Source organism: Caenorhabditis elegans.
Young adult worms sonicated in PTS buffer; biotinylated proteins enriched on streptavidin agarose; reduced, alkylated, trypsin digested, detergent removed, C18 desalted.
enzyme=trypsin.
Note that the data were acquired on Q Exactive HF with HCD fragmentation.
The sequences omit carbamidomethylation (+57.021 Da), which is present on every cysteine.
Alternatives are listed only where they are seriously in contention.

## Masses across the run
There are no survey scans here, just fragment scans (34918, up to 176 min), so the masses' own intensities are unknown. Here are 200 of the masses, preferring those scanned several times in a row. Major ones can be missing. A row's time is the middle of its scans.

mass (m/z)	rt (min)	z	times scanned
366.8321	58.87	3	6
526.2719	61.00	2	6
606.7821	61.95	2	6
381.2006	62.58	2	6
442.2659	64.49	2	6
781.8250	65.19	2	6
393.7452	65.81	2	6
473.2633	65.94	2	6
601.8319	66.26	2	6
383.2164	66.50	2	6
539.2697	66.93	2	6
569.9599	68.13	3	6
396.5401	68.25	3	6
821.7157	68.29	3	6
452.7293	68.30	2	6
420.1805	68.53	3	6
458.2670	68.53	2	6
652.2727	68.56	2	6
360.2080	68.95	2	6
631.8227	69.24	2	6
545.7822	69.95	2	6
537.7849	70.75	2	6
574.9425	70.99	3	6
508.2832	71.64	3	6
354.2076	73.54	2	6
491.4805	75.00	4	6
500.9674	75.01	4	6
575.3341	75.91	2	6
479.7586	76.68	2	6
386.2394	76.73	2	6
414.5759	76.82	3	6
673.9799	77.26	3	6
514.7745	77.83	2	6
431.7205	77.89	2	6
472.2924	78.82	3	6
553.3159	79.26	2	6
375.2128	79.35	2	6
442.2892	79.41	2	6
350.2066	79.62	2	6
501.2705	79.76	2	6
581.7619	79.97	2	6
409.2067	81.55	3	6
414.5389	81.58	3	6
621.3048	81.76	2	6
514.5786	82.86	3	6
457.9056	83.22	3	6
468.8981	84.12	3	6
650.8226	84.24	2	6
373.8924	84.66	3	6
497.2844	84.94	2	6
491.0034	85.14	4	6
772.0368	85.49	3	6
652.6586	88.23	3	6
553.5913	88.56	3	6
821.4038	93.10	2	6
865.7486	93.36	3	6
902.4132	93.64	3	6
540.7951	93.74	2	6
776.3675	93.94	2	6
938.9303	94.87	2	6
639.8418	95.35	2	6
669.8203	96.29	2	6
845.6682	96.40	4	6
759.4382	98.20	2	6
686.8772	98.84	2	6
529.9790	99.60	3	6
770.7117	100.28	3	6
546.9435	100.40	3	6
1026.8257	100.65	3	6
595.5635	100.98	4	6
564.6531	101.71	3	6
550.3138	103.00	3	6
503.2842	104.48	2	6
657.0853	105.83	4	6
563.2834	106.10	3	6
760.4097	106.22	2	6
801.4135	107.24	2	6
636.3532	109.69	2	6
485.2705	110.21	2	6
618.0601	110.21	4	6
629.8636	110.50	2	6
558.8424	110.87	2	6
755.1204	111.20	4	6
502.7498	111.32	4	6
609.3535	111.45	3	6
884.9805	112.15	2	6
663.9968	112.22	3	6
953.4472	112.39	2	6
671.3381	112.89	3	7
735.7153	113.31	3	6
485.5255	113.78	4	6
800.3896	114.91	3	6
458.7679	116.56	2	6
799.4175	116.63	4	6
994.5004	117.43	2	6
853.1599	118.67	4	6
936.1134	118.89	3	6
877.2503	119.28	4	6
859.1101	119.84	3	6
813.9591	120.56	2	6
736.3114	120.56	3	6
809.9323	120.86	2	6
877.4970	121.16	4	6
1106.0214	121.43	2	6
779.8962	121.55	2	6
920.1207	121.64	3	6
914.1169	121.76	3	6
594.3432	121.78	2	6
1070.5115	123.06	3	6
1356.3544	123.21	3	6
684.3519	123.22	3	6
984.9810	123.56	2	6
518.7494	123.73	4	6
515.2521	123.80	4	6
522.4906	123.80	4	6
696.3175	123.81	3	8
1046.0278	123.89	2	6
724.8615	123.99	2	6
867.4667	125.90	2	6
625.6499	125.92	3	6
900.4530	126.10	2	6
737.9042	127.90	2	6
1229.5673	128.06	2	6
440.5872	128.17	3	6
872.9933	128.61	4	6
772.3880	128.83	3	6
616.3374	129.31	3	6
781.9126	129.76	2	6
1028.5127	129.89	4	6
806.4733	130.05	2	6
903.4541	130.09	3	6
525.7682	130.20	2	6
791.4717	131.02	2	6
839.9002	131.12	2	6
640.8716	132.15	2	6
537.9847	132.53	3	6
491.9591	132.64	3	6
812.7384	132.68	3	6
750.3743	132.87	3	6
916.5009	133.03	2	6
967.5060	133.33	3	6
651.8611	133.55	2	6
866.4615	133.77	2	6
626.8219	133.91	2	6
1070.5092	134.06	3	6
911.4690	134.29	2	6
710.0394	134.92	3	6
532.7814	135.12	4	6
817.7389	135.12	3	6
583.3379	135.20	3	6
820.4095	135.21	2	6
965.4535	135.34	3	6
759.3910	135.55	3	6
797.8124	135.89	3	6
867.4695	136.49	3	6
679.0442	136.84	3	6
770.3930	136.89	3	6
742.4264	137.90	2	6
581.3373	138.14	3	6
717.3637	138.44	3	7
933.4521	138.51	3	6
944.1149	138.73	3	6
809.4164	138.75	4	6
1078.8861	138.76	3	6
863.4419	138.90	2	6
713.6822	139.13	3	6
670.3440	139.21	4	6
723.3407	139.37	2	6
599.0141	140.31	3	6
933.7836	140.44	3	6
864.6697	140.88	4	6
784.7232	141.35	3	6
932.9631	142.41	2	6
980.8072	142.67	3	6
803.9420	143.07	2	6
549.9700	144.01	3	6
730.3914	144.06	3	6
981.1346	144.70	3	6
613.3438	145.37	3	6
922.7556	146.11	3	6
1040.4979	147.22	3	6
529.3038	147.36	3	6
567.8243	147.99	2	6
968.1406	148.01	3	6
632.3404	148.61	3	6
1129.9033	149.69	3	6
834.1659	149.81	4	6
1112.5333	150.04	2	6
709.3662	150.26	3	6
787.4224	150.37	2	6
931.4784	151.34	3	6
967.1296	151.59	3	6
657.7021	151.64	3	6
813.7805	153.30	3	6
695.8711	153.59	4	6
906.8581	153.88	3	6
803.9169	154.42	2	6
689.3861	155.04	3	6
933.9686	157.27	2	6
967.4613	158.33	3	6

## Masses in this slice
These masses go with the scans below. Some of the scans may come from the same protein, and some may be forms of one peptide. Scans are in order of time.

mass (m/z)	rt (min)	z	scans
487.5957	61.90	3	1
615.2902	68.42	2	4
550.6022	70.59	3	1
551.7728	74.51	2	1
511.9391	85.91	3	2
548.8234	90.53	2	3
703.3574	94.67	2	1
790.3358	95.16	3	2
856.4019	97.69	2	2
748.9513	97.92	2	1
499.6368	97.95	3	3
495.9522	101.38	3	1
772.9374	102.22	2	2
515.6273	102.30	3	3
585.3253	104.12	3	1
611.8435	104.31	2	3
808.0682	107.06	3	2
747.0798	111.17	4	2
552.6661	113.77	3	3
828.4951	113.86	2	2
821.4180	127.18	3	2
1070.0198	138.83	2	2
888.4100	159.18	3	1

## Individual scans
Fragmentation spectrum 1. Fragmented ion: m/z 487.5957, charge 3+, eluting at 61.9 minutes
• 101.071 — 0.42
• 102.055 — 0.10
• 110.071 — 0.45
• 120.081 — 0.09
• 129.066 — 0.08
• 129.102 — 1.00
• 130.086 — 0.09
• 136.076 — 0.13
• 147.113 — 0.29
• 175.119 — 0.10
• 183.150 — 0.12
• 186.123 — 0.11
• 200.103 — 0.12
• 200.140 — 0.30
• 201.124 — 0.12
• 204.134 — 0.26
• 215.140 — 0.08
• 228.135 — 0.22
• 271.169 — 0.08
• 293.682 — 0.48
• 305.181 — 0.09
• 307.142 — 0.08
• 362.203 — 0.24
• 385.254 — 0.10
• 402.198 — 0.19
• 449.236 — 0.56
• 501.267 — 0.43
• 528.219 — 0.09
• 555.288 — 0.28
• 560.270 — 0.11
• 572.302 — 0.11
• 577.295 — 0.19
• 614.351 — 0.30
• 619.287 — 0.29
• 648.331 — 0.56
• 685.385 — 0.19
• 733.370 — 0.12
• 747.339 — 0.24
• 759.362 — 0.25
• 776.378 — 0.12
Match: TGKDVIAQAQSGTGK
Posterior probability: 0.99
Fragment matches:
147.113 → y(1)
204.134 → y(2)
305.181 → y(3)
362.203 → y(4)
449.236 → y(5)
577.295 → y(6)
648.331 → y(7)
402.198 → b(4)
501.267 → b(5)
614.351 → b(6)
685.385 → b(7)
129.102 → y(1)-H2O
130.086 → y(1)-NH3
186.123 → y(2)-H2O
560.270 → y(6)-NH3
759.362 → y(8)-NH3
200.103 → internal-AQ
101.071 → imm(Q)

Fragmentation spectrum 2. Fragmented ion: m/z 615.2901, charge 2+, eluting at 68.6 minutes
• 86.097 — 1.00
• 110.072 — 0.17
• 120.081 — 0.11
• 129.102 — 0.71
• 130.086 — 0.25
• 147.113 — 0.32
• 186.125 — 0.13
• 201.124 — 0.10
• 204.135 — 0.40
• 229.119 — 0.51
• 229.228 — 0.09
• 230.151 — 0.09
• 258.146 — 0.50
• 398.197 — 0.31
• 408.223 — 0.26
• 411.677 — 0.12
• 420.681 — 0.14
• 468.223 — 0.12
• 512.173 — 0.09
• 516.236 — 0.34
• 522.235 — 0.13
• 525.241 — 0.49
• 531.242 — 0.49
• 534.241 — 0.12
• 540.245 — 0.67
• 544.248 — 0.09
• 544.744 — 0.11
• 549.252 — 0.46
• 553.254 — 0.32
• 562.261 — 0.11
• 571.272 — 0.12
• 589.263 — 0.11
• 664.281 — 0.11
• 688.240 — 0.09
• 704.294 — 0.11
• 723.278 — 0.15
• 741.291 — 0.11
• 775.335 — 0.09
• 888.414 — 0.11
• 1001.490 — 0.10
Match: not identified

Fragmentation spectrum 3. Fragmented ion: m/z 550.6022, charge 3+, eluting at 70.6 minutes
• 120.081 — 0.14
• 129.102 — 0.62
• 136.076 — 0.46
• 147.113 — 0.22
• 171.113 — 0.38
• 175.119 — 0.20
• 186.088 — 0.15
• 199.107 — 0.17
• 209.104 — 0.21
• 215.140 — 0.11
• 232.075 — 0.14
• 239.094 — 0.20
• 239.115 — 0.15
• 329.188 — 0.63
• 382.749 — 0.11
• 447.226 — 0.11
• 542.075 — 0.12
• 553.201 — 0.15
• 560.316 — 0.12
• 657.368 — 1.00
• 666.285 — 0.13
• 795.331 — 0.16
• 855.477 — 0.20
Match: AHNDDLEPTPGNTLR
Posterior probability: 0.99
Fragment matches:
175.119 → y(1)
560.316 → y(5)
657.368 → y(6)
329.188 → y(6)^2+
855.477 → y(8)
209.104 → b(2)
553.201 → b(5)
666.285 → b(6)
795.331 → b(7)
171.113 → internal-PT-CO
199.107 → internal-PT
215.140 → internal-TL

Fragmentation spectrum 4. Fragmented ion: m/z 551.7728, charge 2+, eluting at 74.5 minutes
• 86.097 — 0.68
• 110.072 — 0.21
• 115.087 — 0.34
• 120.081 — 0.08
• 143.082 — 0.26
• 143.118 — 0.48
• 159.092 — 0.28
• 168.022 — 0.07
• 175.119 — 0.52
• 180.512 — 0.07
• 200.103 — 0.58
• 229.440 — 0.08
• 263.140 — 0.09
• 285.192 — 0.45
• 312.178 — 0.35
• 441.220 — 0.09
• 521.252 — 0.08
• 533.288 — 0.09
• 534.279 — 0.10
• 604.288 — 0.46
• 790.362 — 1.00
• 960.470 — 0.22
Match: AAGIWYEHR
Posterior probability: 0.99
Fragment matches:
175.119 → y(1)
312.178 → y(2)
441.220 → y(3)
604.288 → y(4)
790.362 → y(5)
960.470 → y(7)
143.082 → b(2)
200.103 → b(3)
115.087 → a(2)
86.097 → imm(L/I)
110.072 → imm(H)
159.092 → imm(W)

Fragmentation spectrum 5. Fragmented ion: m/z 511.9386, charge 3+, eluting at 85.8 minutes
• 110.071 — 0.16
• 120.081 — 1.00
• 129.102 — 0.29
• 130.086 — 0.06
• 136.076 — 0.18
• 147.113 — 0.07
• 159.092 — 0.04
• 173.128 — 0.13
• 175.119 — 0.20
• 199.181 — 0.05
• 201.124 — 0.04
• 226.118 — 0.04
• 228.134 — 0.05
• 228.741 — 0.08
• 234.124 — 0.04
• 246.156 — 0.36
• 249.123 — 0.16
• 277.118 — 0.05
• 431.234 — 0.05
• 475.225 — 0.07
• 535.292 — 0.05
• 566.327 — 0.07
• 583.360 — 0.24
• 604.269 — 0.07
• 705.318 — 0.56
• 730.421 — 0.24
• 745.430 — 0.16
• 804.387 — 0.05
Match: KGVAINFVTENDAR
Posterior probability: 0.99
Fragment matches:
175.119 → y(1)
246.156 → y(2)
475.225 → y(4)
604.269 → y(5)
705.318 → y(6)
804.387 → y(7)
583.360 → b(6)
730.421 → b(7)
566.327 → b(6)-NH3
173.128 → internal-VT-CO
201.124 → internal-VT
228.134 → internal-IN
120.081 → imm(F)

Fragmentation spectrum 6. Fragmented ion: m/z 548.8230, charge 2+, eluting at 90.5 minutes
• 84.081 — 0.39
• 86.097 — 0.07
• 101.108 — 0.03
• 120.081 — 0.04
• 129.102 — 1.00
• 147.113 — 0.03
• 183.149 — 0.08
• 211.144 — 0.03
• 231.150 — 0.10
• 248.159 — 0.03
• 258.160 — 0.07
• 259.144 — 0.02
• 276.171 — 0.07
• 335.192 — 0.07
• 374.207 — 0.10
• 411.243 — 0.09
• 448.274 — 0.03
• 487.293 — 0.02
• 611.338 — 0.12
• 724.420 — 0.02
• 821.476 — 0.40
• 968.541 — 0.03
Match: KFPLYLSTK
Posterior probability: 0.99
Fragment matches:
147.113 → y(1)
248.159 → y(2)
335.192 → y(3)
448.274 → y(4)
611.338 → y(5)
724.420 → y(6)
821.476 → y(7)
411.243 → y(7)^2+
968.541 → y(8)
276.171 → b(2)
129.102 → y(1)-H2O
258.160 → b(2)-H2O
259.144 → b(2)-NH3
101.108 → a(1)
374.207 → internal-PLY
487.293 → internal-PLYL
84.081 → imm(K-NH3)
86.097 → imm(L/I)
120.081 → imm(F)

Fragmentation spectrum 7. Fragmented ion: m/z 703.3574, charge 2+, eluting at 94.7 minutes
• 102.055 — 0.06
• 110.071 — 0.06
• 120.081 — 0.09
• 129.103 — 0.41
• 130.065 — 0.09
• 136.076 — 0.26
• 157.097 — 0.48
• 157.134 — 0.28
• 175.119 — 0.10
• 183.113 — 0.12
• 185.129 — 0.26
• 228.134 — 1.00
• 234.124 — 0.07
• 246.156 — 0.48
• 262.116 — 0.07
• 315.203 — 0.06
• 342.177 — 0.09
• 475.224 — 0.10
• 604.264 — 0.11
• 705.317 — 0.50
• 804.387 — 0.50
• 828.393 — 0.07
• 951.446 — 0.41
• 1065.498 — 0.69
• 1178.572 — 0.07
Relative to scan 5, the neutral mass is about 128.09 Da lighter. Shared peaks include that scan's y(1), y(2), y(4), y(5), y(6) and y(7).
Match: GVAINFVTENDAR
Posterior probability: 0.99
Fragment matches:
175.119 → y(1)
246.156 → y(2)
475.224 → y(4)
604.264 → y(5)
705.317 → y(6)
804.387 → y(7)
951.446 → y(8)
1065.498 → y(9)
1178.572 → y(10)
157.097 → b(2)
228.134 → b(3)
129.103 → a(2)
157.134 → internal-AI-CO
185.129 → internal-AI
234.124 → internal-NF-CO
262.116 → internal-NF
102.055 → imm(E)
120.081 → imm(F)

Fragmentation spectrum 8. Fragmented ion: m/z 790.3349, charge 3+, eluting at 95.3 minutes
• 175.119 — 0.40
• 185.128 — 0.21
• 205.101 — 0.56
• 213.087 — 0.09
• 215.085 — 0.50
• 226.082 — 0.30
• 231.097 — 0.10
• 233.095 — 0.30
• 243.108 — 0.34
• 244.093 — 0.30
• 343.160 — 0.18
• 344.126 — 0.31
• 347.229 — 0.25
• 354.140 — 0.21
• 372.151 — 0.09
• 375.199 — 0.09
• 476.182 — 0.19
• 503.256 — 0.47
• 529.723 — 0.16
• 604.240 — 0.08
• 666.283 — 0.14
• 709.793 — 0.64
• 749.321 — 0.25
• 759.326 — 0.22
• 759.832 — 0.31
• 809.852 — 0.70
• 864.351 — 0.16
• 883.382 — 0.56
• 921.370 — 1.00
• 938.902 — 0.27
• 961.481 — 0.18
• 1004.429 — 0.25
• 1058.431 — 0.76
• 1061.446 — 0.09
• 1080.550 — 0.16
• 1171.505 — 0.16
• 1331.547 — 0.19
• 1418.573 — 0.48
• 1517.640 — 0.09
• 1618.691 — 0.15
Match: MTENQFTVSCLHGDMDQAER
Posterior probability: 0.99
Fragment matches:
175.119 → y(1)
375.199 → y(3)
503.256 → y(4)
749.321 → y(6)
864.351 → y(7)
921.370 → y(8)
1058.431 → y(9)
529.723 → y(9)^2+
1171.505 → y(10)
1331.547 → y(11)
666.283 → y(11)^2+
1418.573 → y(12)
709.793 → y(12)^2+
1517.640 → y(13)
759.326 → y(13)^2+
1618.691 → y(14)
809.852 → y(14)^2+
883.382 → y(15)^2+
1004.429 → y(17)^2+
233.095 → b(2)
476.182 → b(4)
604.240 → b(5)
938.902 → y(16)-NH3^2+
215.085 → b(2)-H2O
344.126 → b(3)-H2O
205.101 → a(2)
213.087 → internal-TE-H2O
226.082 → internal-EN-H2O
231.097 → internal-TE
243.108 → internal-NQ
244.093 → internal-EN
354.140 → internal-ENQ-H2O
372.151 → internal-ENQ
759.832 → y(13)^2+ isotope

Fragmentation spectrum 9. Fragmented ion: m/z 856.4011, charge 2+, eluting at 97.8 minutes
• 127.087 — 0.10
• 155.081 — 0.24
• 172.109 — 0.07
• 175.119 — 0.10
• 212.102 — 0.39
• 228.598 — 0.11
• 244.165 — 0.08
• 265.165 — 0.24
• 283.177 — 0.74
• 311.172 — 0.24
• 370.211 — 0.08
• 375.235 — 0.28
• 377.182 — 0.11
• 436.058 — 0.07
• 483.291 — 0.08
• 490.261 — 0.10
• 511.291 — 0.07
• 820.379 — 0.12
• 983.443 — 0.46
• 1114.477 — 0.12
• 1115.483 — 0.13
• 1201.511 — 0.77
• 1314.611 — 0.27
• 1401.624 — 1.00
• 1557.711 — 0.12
Match: GPGVSLSMYNTDDSIR
Posterior probability: 0.99
Fragment matches:
175.119 → y(1)
375.235 → y(3)
490.261 → y(4)
820.379 → y(7)
983.443 → y(8)
1114.477 → y(9)
1201.511 → y(10)
1314.611 → y(11)
1401.624 → y(12)
1557.711 → y(14)
155.081 → b(2)
212.102 → b(3)
311.172 → b(4)
511.291 → b(6)
127.087 → a(2)
283.177 → a(4)
483.291 → a(6)
1115.483 → y(9) isotope

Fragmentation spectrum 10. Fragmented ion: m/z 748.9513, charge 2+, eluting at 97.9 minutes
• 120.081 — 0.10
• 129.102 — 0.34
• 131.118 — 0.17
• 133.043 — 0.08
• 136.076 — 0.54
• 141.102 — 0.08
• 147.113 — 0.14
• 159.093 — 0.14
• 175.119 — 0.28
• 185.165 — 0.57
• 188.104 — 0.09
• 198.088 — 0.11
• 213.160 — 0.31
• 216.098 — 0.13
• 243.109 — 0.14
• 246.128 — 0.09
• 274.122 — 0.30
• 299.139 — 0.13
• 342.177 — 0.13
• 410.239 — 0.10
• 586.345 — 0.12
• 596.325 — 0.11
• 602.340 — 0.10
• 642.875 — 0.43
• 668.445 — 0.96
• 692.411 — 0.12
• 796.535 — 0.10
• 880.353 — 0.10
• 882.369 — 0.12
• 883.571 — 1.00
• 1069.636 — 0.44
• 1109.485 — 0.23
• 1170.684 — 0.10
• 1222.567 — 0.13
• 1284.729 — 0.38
Match: LVNTWSKPIIIGR
Posterior probability: 0.99
Fragment matches:
175.119 → y(1)
668.445 → y(6)
796.535 → y(7)
883.571 → y(8)
1069.636 → y(9)
1170.684 → y(10)
1284.729 → y(11)
642.875 → y(11)^2+
692.411 → y(12)^2+
213.160 → b(2)
410.239 → b(4)-H2O
596.325 → b(5)-H2O
185.165 → a(2)
188.104 → internal-NT-CO
198.088 → internal-NT-H2O
216.098 → internal-NT
159.093 → imm(W)

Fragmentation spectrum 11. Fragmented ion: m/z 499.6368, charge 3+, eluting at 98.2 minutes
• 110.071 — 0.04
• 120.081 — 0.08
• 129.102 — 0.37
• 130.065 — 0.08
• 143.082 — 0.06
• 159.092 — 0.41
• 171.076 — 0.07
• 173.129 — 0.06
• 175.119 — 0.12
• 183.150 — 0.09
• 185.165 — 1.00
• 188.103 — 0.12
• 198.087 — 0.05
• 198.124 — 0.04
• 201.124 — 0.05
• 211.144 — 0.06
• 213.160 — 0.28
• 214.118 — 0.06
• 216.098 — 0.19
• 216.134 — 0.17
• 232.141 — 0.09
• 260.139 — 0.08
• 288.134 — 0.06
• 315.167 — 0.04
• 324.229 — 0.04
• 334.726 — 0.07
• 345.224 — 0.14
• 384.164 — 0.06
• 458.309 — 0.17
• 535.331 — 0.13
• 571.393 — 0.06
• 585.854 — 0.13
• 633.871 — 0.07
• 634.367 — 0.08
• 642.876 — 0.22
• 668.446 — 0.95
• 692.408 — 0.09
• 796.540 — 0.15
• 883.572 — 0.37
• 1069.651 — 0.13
The same neutral mass as scan 10, in a different charge state and at about the same time. Shared peaks include that scan's b(2), y(1), y(6), y(7), y(8), y(9), y(11)^2+ and y(12)^2+.
Match: LVNTWSKPIIIGR
Posterior probability: 0.99
Fragment matches:
175.119 → y(1)
232.141 → y(2)
345.224 → y(3)
458.309 → y(4)
571.393 → y(5)
668.446 → y(6)
334.726 → y(6)^2+
796.540 → y(7)
883.572 → y(8)
1069.651 → y(9)
535.331 → y(9)^2+
585.854 → y(10)^2+
642.876 → y(11)^2+
692.408 → y(12)^2+
213.160 → b(2)
633.871 → y(11)-H2O^2+
634.367 → y(11)-NH3^2+
185.165 → a(2)
183.150 → internal-PI-CO
188.103 → internal-NT-CO
198.087 → internal-NT-H2O
198.124 → internal-SK-H2O
211.144 → internal-PI
214.118 → internal-VN
216.098 → internal-NT
216.134 → internal-SK
260.139 → internal-TW-CO
288.134 → internal-TW
315.167 → internal-VNT
324.229 → internal-PII
159.092 → imm(W)

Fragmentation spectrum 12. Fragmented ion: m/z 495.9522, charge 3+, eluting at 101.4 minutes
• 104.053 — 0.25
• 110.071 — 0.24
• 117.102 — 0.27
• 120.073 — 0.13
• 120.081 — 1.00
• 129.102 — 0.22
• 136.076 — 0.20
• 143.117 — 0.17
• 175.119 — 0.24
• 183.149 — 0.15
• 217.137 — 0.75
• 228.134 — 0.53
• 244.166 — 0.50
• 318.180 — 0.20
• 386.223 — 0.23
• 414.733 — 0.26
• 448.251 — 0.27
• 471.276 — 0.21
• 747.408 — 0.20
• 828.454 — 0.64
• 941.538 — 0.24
Match: VQFGILGPEEIKR
Posterior probability: 0.90
Fragment matches:
175.119 → y(1)
386.223 → y(6)^2+
828.454 → y(7)
414.733 → y(7)^2+
941.538 → y(8)
471.276 → y(8)^2+
228.134 → b(2)
318.180 → internal-FGI
120.081 → imm(F)

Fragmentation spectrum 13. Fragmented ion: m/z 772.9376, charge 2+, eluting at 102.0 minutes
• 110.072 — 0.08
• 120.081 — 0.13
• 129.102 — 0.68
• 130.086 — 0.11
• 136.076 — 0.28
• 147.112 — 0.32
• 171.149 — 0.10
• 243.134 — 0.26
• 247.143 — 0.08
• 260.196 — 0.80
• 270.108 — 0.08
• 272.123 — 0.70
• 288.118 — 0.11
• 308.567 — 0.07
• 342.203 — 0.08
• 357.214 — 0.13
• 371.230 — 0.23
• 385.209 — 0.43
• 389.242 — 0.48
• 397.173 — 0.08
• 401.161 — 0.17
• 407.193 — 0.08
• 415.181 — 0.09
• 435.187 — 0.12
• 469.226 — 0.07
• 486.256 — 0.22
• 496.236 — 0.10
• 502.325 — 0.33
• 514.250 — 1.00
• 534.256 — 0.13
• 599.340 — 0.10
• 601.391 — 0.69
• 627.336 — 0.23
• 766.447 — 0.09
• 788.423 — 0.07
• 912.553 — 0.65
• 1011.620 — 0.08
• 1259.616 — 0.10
Match: ATDFVVPGAGKLEIK
Posterior probability: 0.99
Fragment matches:
147.112 → y(1)
260.196 → y(2)
389.242 → y(3)
502.325 → y(4)
912.553 → y(9)
1011.620 → y(10)
288.118 → b(3)
435.187 → b(4)
534.256 → b(5)
129.102 → y(1)-H2O
130.086 → y(1)-NH3
371.230 → y(3)-H2O
270.108 → b(3)-H2O
407.193 → a(4)
120.081 → imm(F)

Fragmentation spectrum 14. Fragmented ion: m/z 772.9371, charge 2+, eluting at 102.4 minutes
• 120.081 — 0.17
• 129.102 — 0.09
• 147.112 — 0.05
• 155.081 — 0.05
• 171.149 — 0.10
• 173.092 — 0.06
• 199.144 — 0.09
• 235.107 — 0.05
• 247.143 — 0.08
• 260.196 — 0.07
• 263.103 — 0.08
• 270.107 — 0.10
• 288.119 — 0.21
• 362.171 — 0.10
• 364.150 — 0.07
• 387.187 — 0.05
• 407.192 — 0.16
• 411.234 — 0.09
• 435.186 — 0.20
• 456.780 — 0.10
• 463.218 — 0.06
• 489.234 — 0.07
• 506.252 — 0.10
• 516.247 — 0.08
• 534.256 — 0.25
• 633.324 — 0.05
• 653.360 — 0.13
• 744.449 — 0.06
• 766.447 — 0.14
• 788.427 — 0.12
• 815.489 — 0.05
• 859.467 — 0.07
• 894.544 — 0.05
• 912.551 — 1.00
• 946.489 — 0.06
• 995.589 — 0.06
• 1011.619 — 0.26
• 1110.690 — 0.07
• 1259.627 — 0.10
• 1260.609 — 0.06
The same precursor as scan 13 and at about the same time. Recurring here: scan 13's b(3), b(4), b(5), y(1), y(2), y(9) and y(10).
Match: ATDFVVPGAGKLEIK
Posterior probability: 0.99
Fragment matches:
147.112 → y(1)
260.196 → y(2)
815.489 → y(8)
912.551 → y(9)
456.780 → y(9)^2+
1011.619 → y(10)
1110.690 → y(11)
173.092 → b(2)
288.119 → b(3)
435.186 → b(4)
534.256 → b(5)
633.324 → b(6)
129.102 → y(1)-H2O
894.544 → y(9)-H2O
155.081 → b(2)-H2O
270.107 → b(3)-H2O
516.247 → b(5)-H2O
407.192 → a(4)
171.149 → internal-VV-CO
199.144 → internal-VV
235.107 → internal-DF-CO
247.143 → internal-FV
263.103 → internal-DF
362.171 → internal-DFV
364.150 → internal-TDF
411.234 → internal-PGAGK
463.218 → internal-TDFV
120.081 → imm(F)

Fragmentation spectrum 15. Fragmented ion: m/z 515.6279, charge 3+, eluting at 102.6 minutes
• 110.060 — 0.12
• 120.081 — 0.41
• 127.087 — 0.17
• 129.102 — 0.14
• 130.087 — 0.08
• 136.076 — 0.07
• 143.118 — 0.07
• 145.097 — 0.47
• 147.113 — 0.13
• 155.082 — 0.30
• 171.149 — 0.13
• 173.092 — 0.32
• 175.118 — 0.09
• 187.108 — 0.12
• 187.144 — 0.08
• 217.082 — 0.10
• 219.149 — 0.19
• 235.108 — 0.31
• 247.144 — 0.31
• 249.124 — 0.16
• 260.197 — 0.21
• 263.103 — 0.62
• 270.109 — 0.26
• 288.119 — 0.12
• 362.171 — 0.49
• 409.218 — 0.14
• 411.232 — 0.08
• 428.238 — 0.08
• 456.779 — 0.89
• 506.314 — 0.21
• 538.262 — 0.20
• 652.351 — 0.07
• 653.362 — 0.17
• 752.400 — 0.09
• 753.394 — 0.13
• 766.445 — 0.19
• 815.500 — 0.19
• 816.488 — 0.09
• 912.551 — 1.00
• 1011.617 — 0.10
Same neutral mass as scan 13, in a different charge state. The peaks in common include scan 13's b(3), y(1), y(2), y(9) and y(10).
Match: ATDFVVPGAGKLEIK
Posterior probability: 0.99
Fragment matches:
147.113 → y(1)
260.197 → y(2)
815.500 → y(8)
912.551 → y(9)
456.779 → y(9)^2+
1011.617 → y(10)
506.314 → y(10)^2+
173.092 → b(2)
288.119 → b(3)
129.102 → y(1)-H2O
130.087 → y(1)-NH3
155.082 → b(2)-H2O
270.109 → b(3)-H2O
145.097 → a(2)
217.082 → internal-TD
219.149 → internal-FV-CO
235.108 → internal-DF-CO
247.144 → internal-FV
263.103 → internal-DF
362.171 → internal-DFV
411.232 → internal-PGAGK
120.081 → imm(F)

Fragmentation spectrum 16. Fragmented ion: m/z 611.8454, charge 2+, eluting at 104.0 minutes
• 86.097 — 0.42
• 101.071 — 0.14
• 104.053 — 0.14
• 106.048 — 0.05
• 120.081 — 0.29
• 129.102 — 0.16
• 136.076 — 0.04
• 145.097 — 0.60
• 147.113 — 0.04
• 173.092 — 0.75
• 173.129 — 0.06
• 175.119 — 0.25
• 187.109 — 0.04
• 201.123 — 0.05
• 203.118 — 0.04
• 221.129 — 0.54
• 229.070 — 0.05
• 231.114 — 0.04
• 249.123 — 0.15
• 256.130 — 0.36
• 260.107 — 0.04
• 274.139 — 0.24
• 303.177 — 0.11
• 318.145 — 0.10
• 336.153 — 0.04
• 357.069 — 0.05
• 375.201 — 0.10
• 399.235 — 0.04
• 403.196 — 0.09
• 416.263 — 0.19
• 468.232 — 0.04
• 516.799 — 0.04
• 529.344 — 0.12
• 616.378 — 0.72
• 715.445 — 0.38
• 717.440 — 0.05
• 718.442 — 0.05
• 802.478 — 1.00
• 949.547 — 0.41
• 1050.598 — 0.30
Match: TATFSVSILQR
Posterior probability: 0.99
Fragment matches:
175.119 → y(1)
303.177 → y(2)
416.263 → y(3)
529.344 → y(4)
616.378 → y(5)
715.445 → y(6)
802.478 → y(7)
949.547 → y(8)
1050.598 → y(9)
173.092 → b(2)
274.139 → b(3)
399.235 → y(3)-NH3
516.799 → y(9)-H2O^2+
256.130 → b(3)-H2O
403.196 → b(4)-H2O
145.097 → a(2)
173.129 → internal-SI-CO
187.109 → internal-SV
201.123 → internal-SI
221.129 → internal-TF-CO
231.114 → internal-TF-H2O
249.123 → internal-TF
318.145 → internal-TFS-H2O
336.153 → internal-TFS
86.097 → imm(L/I)
101.071 → imm(Q)
120.081 → imm(F)

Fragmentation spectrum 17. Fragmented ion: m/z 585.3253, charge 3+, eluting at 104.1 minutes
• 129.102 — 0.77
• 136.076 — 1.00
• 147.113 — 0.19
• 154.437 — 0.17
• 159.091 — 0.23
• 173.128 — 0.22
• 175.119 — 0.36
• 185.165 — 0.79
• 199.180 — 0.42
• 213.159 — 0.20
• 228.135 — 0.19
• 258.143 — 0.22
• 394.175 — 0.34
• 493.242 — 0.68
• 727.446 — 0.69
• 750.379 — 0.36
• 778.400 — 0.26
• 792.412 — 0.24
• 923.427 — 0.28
Match: VIIEHGELLSGIVCSK
Posterior probability: 0.90
Fragment matches:
147.113 → y(1)
394.175 → y(3)
493.242 → y(4)
750.379 → y(7)
213.159 → b(2)
778.400 → b(7)
129.102 → y(1)-H2O
185.165 → a(2)
258.143 → internal-LSG

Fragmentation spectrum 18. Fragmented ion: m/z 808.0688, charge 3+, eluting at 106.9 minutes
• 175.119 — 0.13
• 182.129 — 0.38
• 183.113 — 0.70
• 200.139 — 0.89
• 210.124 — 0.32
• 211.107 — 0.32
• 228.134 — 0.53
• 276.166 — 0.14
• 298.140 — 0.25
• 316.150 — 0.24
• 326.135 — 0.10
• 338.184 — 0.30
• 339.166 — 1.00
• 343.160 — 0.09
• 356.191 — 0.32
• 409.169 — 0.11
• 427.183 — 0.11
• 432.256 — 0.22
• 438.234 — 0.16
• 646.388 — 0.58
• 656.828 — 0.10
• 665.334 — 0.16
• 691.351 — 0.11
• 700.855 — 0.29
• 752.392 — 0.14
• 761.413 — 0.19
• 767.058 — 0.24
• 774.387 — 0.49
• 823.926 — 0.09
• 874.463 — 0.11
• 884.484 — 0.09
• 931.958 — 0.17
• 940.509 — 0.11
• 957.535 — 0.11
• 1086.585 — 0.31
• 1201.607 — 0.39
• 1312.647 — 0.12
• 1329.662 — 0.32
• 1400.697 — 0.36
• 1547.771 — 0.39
Match: unknown

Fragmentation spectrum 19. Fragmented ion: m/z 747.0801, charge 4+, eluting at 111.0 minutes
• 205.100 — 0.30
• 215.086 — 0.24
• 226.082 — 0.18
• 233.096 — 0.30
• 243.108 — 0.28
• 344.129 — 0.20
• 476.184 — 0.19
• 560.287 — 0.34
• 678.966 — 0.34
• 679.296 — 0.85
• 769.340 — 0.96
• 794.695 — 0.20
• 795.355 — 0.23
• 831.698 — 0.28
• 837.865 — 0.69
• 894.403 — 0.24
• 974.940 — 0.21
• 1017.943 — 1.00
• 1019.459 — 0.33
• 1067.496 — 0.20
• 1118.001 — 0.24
Compared with scan 8, this peptide measures about 616.31 Da heavier. The peaks in common include that scan's b(2) and b(4). Moved by the same mass, divided by the ion's charge: that scan's y(9)^2+ to 837.865 (y(14)^2+ here), y(12)^2+ to 1017.943 (y(17)^2+ here), y(13)^2+ to 1067.496 (y(18)^2+ here), y(14)^2+ to 1118.001 (y(19)^2+ here).
Match: MTENQFTVSCLHGDMDQAERDTIMR
Posterior probability: 0.90
Fragment matches:
560.287 → y(9)^2+
769.340 → y(13)^2+
837.865 → y(14)^2+
894.403 → y(15)^2+
1017.943 → y(17)^2+
678.966 → y(17)^3+
1067.496 → y(18)^2+
1118.001 → y(19)^2+
794.695 → y(20)^3+
233.096 → b(2)
476.184 → b(4)
215.086 → b(2)-H2O
344.129 → b(3)-H2O
205.100 → a(2)
243.108 → internal-NQ

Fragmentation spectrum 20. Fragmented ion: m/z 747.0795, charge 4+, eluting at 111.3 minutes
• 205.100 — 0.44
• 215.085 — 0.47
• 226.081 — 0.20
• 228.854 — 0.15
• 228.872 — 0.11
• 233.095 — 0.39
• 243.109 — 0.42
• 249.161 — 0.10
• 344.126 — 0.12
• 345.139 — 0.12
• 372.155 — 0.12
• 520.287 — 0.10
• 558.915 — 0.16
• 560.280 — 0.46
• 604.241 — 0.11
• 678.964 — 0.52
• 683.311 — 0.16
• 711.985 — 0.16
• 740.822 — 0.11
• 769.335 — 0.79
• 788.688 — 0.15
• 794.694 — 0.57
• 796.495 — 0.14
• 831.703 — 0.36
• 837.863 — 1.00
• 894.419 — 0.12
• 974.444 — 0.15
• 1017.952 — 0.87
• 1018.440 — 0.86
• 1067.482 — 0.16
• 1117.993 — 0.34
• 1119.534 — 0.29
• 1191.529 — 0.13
The same precursor as scan 19 and at about the same time. The peaks in common include that scan's y(13)^2+, y(14)^2+, y(15)^2+, y(17)^2+, y(17)^3+, y(18)^2+, y(19)^2+ and y(20)^3+.
Match: MTENQFTVSCLHGDMDQAERDTIMR
Posterior probability: 0.99
Fragment matches:
520.287 → y(4)
560.280 → y(9)^2+
683.311 → y(11)^2+
740.822 → y(12)^2+
769.335 → y(13)^2+
837.863 → y(14)^2+
558.915 → y(14)^3+
894.419 → y(15)^2+
974.444 → y(16)^2+
1017.952 → y(17)^2+
678.964 → y(17)^3+
1067.482 → y(18)^2+
711.985 → y(18)^3+
1117.993 → y(19)^2+
1191.529 → y(20)^2+
794.694 → y(20)^3+
233.095 → b(2)
604.241 → b(5)
215.085 → b(2)-H2O
344.126 → b(3)-H2O
205.100 → a(2)
243.109 → internal-NQ
345.139 → internal-TEN

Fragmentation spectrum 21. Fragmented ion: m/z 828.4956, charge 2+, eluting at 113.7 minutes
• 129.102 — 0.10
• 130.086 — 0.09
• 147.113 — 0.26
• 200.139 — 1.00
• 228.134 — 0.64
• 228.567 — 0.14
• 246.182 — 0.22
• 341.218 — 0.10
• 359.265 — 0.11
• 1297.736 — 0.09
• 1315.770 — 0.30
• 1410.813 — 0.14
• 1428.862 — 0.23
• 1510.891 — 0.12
Match: NILGGTVFREPIIVK
Posterior probability: 0.90
Fragment matches:
147.113 → y(1)
246.182 → y(2)
359.265 → y(3)
1315.770 → y(12)
1428.862 → y(13)
228.134 → b(2)
341.218 → b(3)
1297.736 → b(12)
1410.813 → b(13)
129.102 → y(1)-H2O
130.086 → y(1)-NH3
200.139 → a(2)

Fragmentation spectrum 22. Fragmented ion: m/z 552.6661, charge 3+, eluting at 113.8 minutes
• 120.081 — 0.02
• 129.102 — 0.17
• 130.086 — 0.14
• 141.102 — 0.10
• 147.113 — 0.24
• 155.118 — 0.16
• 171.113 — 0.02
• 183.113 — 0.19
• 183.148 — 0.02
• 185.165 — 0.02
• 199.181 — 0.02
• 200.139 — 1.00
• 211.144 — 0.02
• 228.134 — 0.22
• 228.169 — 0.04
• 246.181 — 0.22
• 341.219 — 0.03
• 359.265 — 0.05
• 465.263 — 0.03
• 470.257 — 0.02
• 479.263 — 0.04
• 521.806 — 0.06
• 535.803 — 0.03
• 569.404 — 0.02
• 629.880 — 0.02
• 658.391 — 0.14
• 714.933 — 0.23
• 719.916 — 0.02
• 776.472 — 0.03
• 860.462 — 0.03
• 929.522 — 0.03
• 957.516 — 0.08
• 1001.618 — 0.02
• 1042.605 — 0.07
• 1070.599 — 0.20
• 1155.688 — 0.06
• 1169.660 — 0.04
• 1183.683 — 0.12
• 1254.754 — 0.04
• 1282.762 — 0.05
Same neutral mass as scan 21, at another charge and at about the same time. Recurring here: scan 21's b(2), b(3), y(1), y(2) and y(3).
Match: NILGGTVFREPIIVK
Posterior probability: 0.99
Fragment matches:
147.113 → y(1)
246.181 → y(2)
359.265 → y(3)
569.404 → y(5)
1001.618 → y(8)
629.880 → y(11)^2+
658.391 → y(12)^2+
714.933 → y(13)^2+
228.134 → b(2)
341.219 → b(3)
129.102 → y(1)-H2O
130.086 → y(1)-NH3
228.169 → y(2)-H2O
200.139 → a(2)
171.113 → internal-LG
183.148 → internal-PI-CO
211.144 → internal-PI
120.081 → imm(F)

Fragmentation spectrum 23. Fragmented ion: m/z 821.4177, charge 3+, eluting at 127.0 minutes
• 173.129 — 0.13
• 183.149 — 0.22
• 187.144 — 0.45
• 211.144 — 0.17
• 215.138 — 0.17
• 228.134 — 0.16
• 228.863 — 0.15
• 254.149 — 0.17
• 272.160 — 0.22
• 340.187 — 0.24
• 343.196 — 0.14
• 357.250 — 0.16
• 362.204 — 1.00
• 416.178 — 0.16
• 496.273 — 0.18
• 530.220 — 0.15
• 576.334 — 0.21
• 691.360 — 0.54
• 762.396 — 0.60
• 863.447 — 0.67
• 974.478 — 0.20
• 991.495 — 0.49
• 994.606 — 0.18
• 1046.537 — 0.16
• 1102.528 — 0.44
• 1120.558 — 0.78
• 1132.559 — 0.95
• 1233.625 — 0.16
Match: LTGLAFTAQDNPLEQTADTISQK
Posterior probability: 0.99
Fragment matches:
362.204 → y(3)
576.334 → y(5)
691.360 → y(6)
762.396 → y(7)
863.447 → y(8)
991.495 → y(9)
1120.558 → y(10)
1233.625 → y(11)
215.138 → b(2)
272.160 → b(3)
1132.559 → b(11)
974.478 → y(9)-NH3
1102.528 → y(10)-H2O
254.149 → b(3)-H2O
187.144 → a(2)
183.149 → internal-PL-CO
211.144 → internal-PL
340.187 → internal-PLE
343.196 → internal-TGLA
416.178 → internal-TAQD

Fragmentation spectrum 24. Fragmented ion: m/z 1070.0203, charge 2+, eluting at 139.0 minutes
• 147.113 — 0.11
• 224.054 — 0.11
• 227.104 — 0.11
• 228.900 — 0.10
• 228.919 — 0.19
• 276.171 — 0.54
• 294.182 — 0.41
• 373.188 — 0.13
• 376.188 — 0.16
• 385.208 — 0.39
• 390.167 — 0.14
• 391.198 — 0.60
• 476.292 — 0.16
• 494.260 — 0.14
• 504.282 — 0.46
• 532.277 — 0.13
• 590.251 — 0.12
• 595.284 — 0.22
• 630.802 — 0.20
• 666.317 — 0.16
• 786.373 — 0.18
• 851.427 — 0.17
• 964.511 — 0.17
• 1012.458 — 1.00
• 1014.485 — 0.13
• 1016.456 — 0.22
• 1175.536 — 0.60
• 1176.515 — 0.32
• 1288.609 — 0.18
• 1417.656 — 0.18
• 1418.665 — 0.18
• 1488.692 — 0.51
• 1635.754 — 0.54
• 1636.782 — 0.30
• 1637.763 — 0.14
Match: FKDIFAEIYPEYEAEFK
Posterior probability: 0.99
Fragment matches:
147.113 → y(1)
294.182 → y(2)
494.260 → y(4)
786.373 → y(6)
1012.458 → y(8)
1175.536 → y(9)
1288.609 → y(10)
1417.656 → y(11)
1488.692 → y(12)
1635.754 → y(13)
276.171 → b(2)
391.198 → b(3)
504.282 → b(4)
851.427 → b(7)
964.511 → b(8)
373.188 → b(3)-H2O
227.104 → internal-PE
376.188 → internal-DIF
390.167 → internal-YPE
1418.665 → y(11) isotope

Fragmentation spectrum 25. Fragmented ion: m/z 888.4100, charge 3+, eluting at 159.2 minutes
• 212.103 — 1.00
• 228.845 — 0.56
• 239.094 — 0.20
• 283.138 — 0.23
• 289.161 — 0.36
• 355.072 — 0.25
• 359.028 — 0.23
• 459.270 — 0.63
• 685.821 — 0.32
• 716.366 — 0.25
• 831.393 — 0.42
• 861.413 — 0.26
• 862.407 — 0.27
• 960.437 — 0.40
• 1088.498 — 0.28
Match: MPAWFDLFGLDPNAQEDEQGINR
Posterior probability: 0.90
Fragment matches:
289.161 → y(2)
459.270 → y(4)
716.366 → y(6)
831.393 → y(7)
960.437 → y(8)
1088.498 → y(9)
685.821 → y(12)^2+
861.413 → b(7)
212.103 → internal-PN
283.138 → internal-PNA

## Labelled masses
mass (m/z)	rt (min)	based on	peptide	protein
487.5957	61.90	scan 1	TGKDVIAQAQSGTGK	inf-1
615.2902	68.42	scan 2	unlabelled	-
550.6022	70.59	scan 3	AHNDDLEPTPGNTLR	ama-1
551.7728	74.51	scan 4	AAGIWYEHR	idh-1
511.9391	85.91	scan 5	KGVAINFVTENDAR	inf-1
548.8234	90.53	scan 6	KFPLYLSTK	idh-1
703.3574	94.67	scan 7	GVAINFVTENDAR	inf-1
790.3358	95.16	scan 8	MTENQFTVSCLHGDMDQAER	inf-1
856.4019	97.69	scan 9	GPGVSLSMYNTDDSIR	idh-1
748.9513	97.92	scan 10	LVNTWSKPIIIGR	idh-1
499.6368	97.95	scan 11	LVNTWSKPIIIGR	idh-1
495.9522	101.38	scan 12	VQFGILGPEEIKR	ama-1
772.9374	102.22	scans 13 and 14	ATDFVVPGAGKLEIK	idh-1
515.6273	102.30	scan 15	ATDFVVPGAGKLEIK	idh-1
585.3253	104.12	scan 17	VIIEHGELLSGIVCSK	ama-1
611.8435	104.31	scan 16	TATFSVSILQR	inf-1
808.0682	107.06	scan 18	unlabelled	-
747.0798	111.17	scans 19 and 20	MTENQFTVSCLHGDMDQAERDTIMR	inf-1
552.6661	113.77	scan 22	NILGGTVFREPIIVK	idh-1
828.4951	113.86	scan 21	NILGGTVFREPIIVK	idh-1
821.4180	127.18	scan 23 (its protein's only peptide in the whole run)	LTGLAFTAQDNPLEQTADTISQK	ATP synthase mitochondrial F1 complex assembly factor 2 (Q9U2U3) (rests on one peptide)
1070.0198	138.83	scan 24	FKDIFAEIYPEYEAEFK	idh-1
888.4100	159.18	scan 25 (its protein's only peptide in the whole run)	MPAWFDLFGLDPNAQEDEQGINR	ath-1 (rests on one peptide)

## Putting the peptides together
- Scans 1, 5, 7, 8, 16, 19 and 20: 6 peptides of Eukaryotic initiation factor 4A (inf-1, P27639). These scans cover residues 65-90, 288-312 and 365-378 of its 402 residues.
- Scans 3, 12 and 17: 3 peptides of DNA-directed RNA polymerase II subunit RPB1 (ama-1, P16356). These scans cover residues 18-30, 622-637 and 714-728 of its 1856 residues.
- Scans 4, 6, 9, 10, 11, 13, 14, 15, 21, 22 and 24: 7 peptides of Isocitrate dehydrogenase [NADP] (idh-1, H9G2T4). These scans cover residues 125-139, 144-156, 165-179, 198-213, 227-235 and 246-271 of its 435 residues.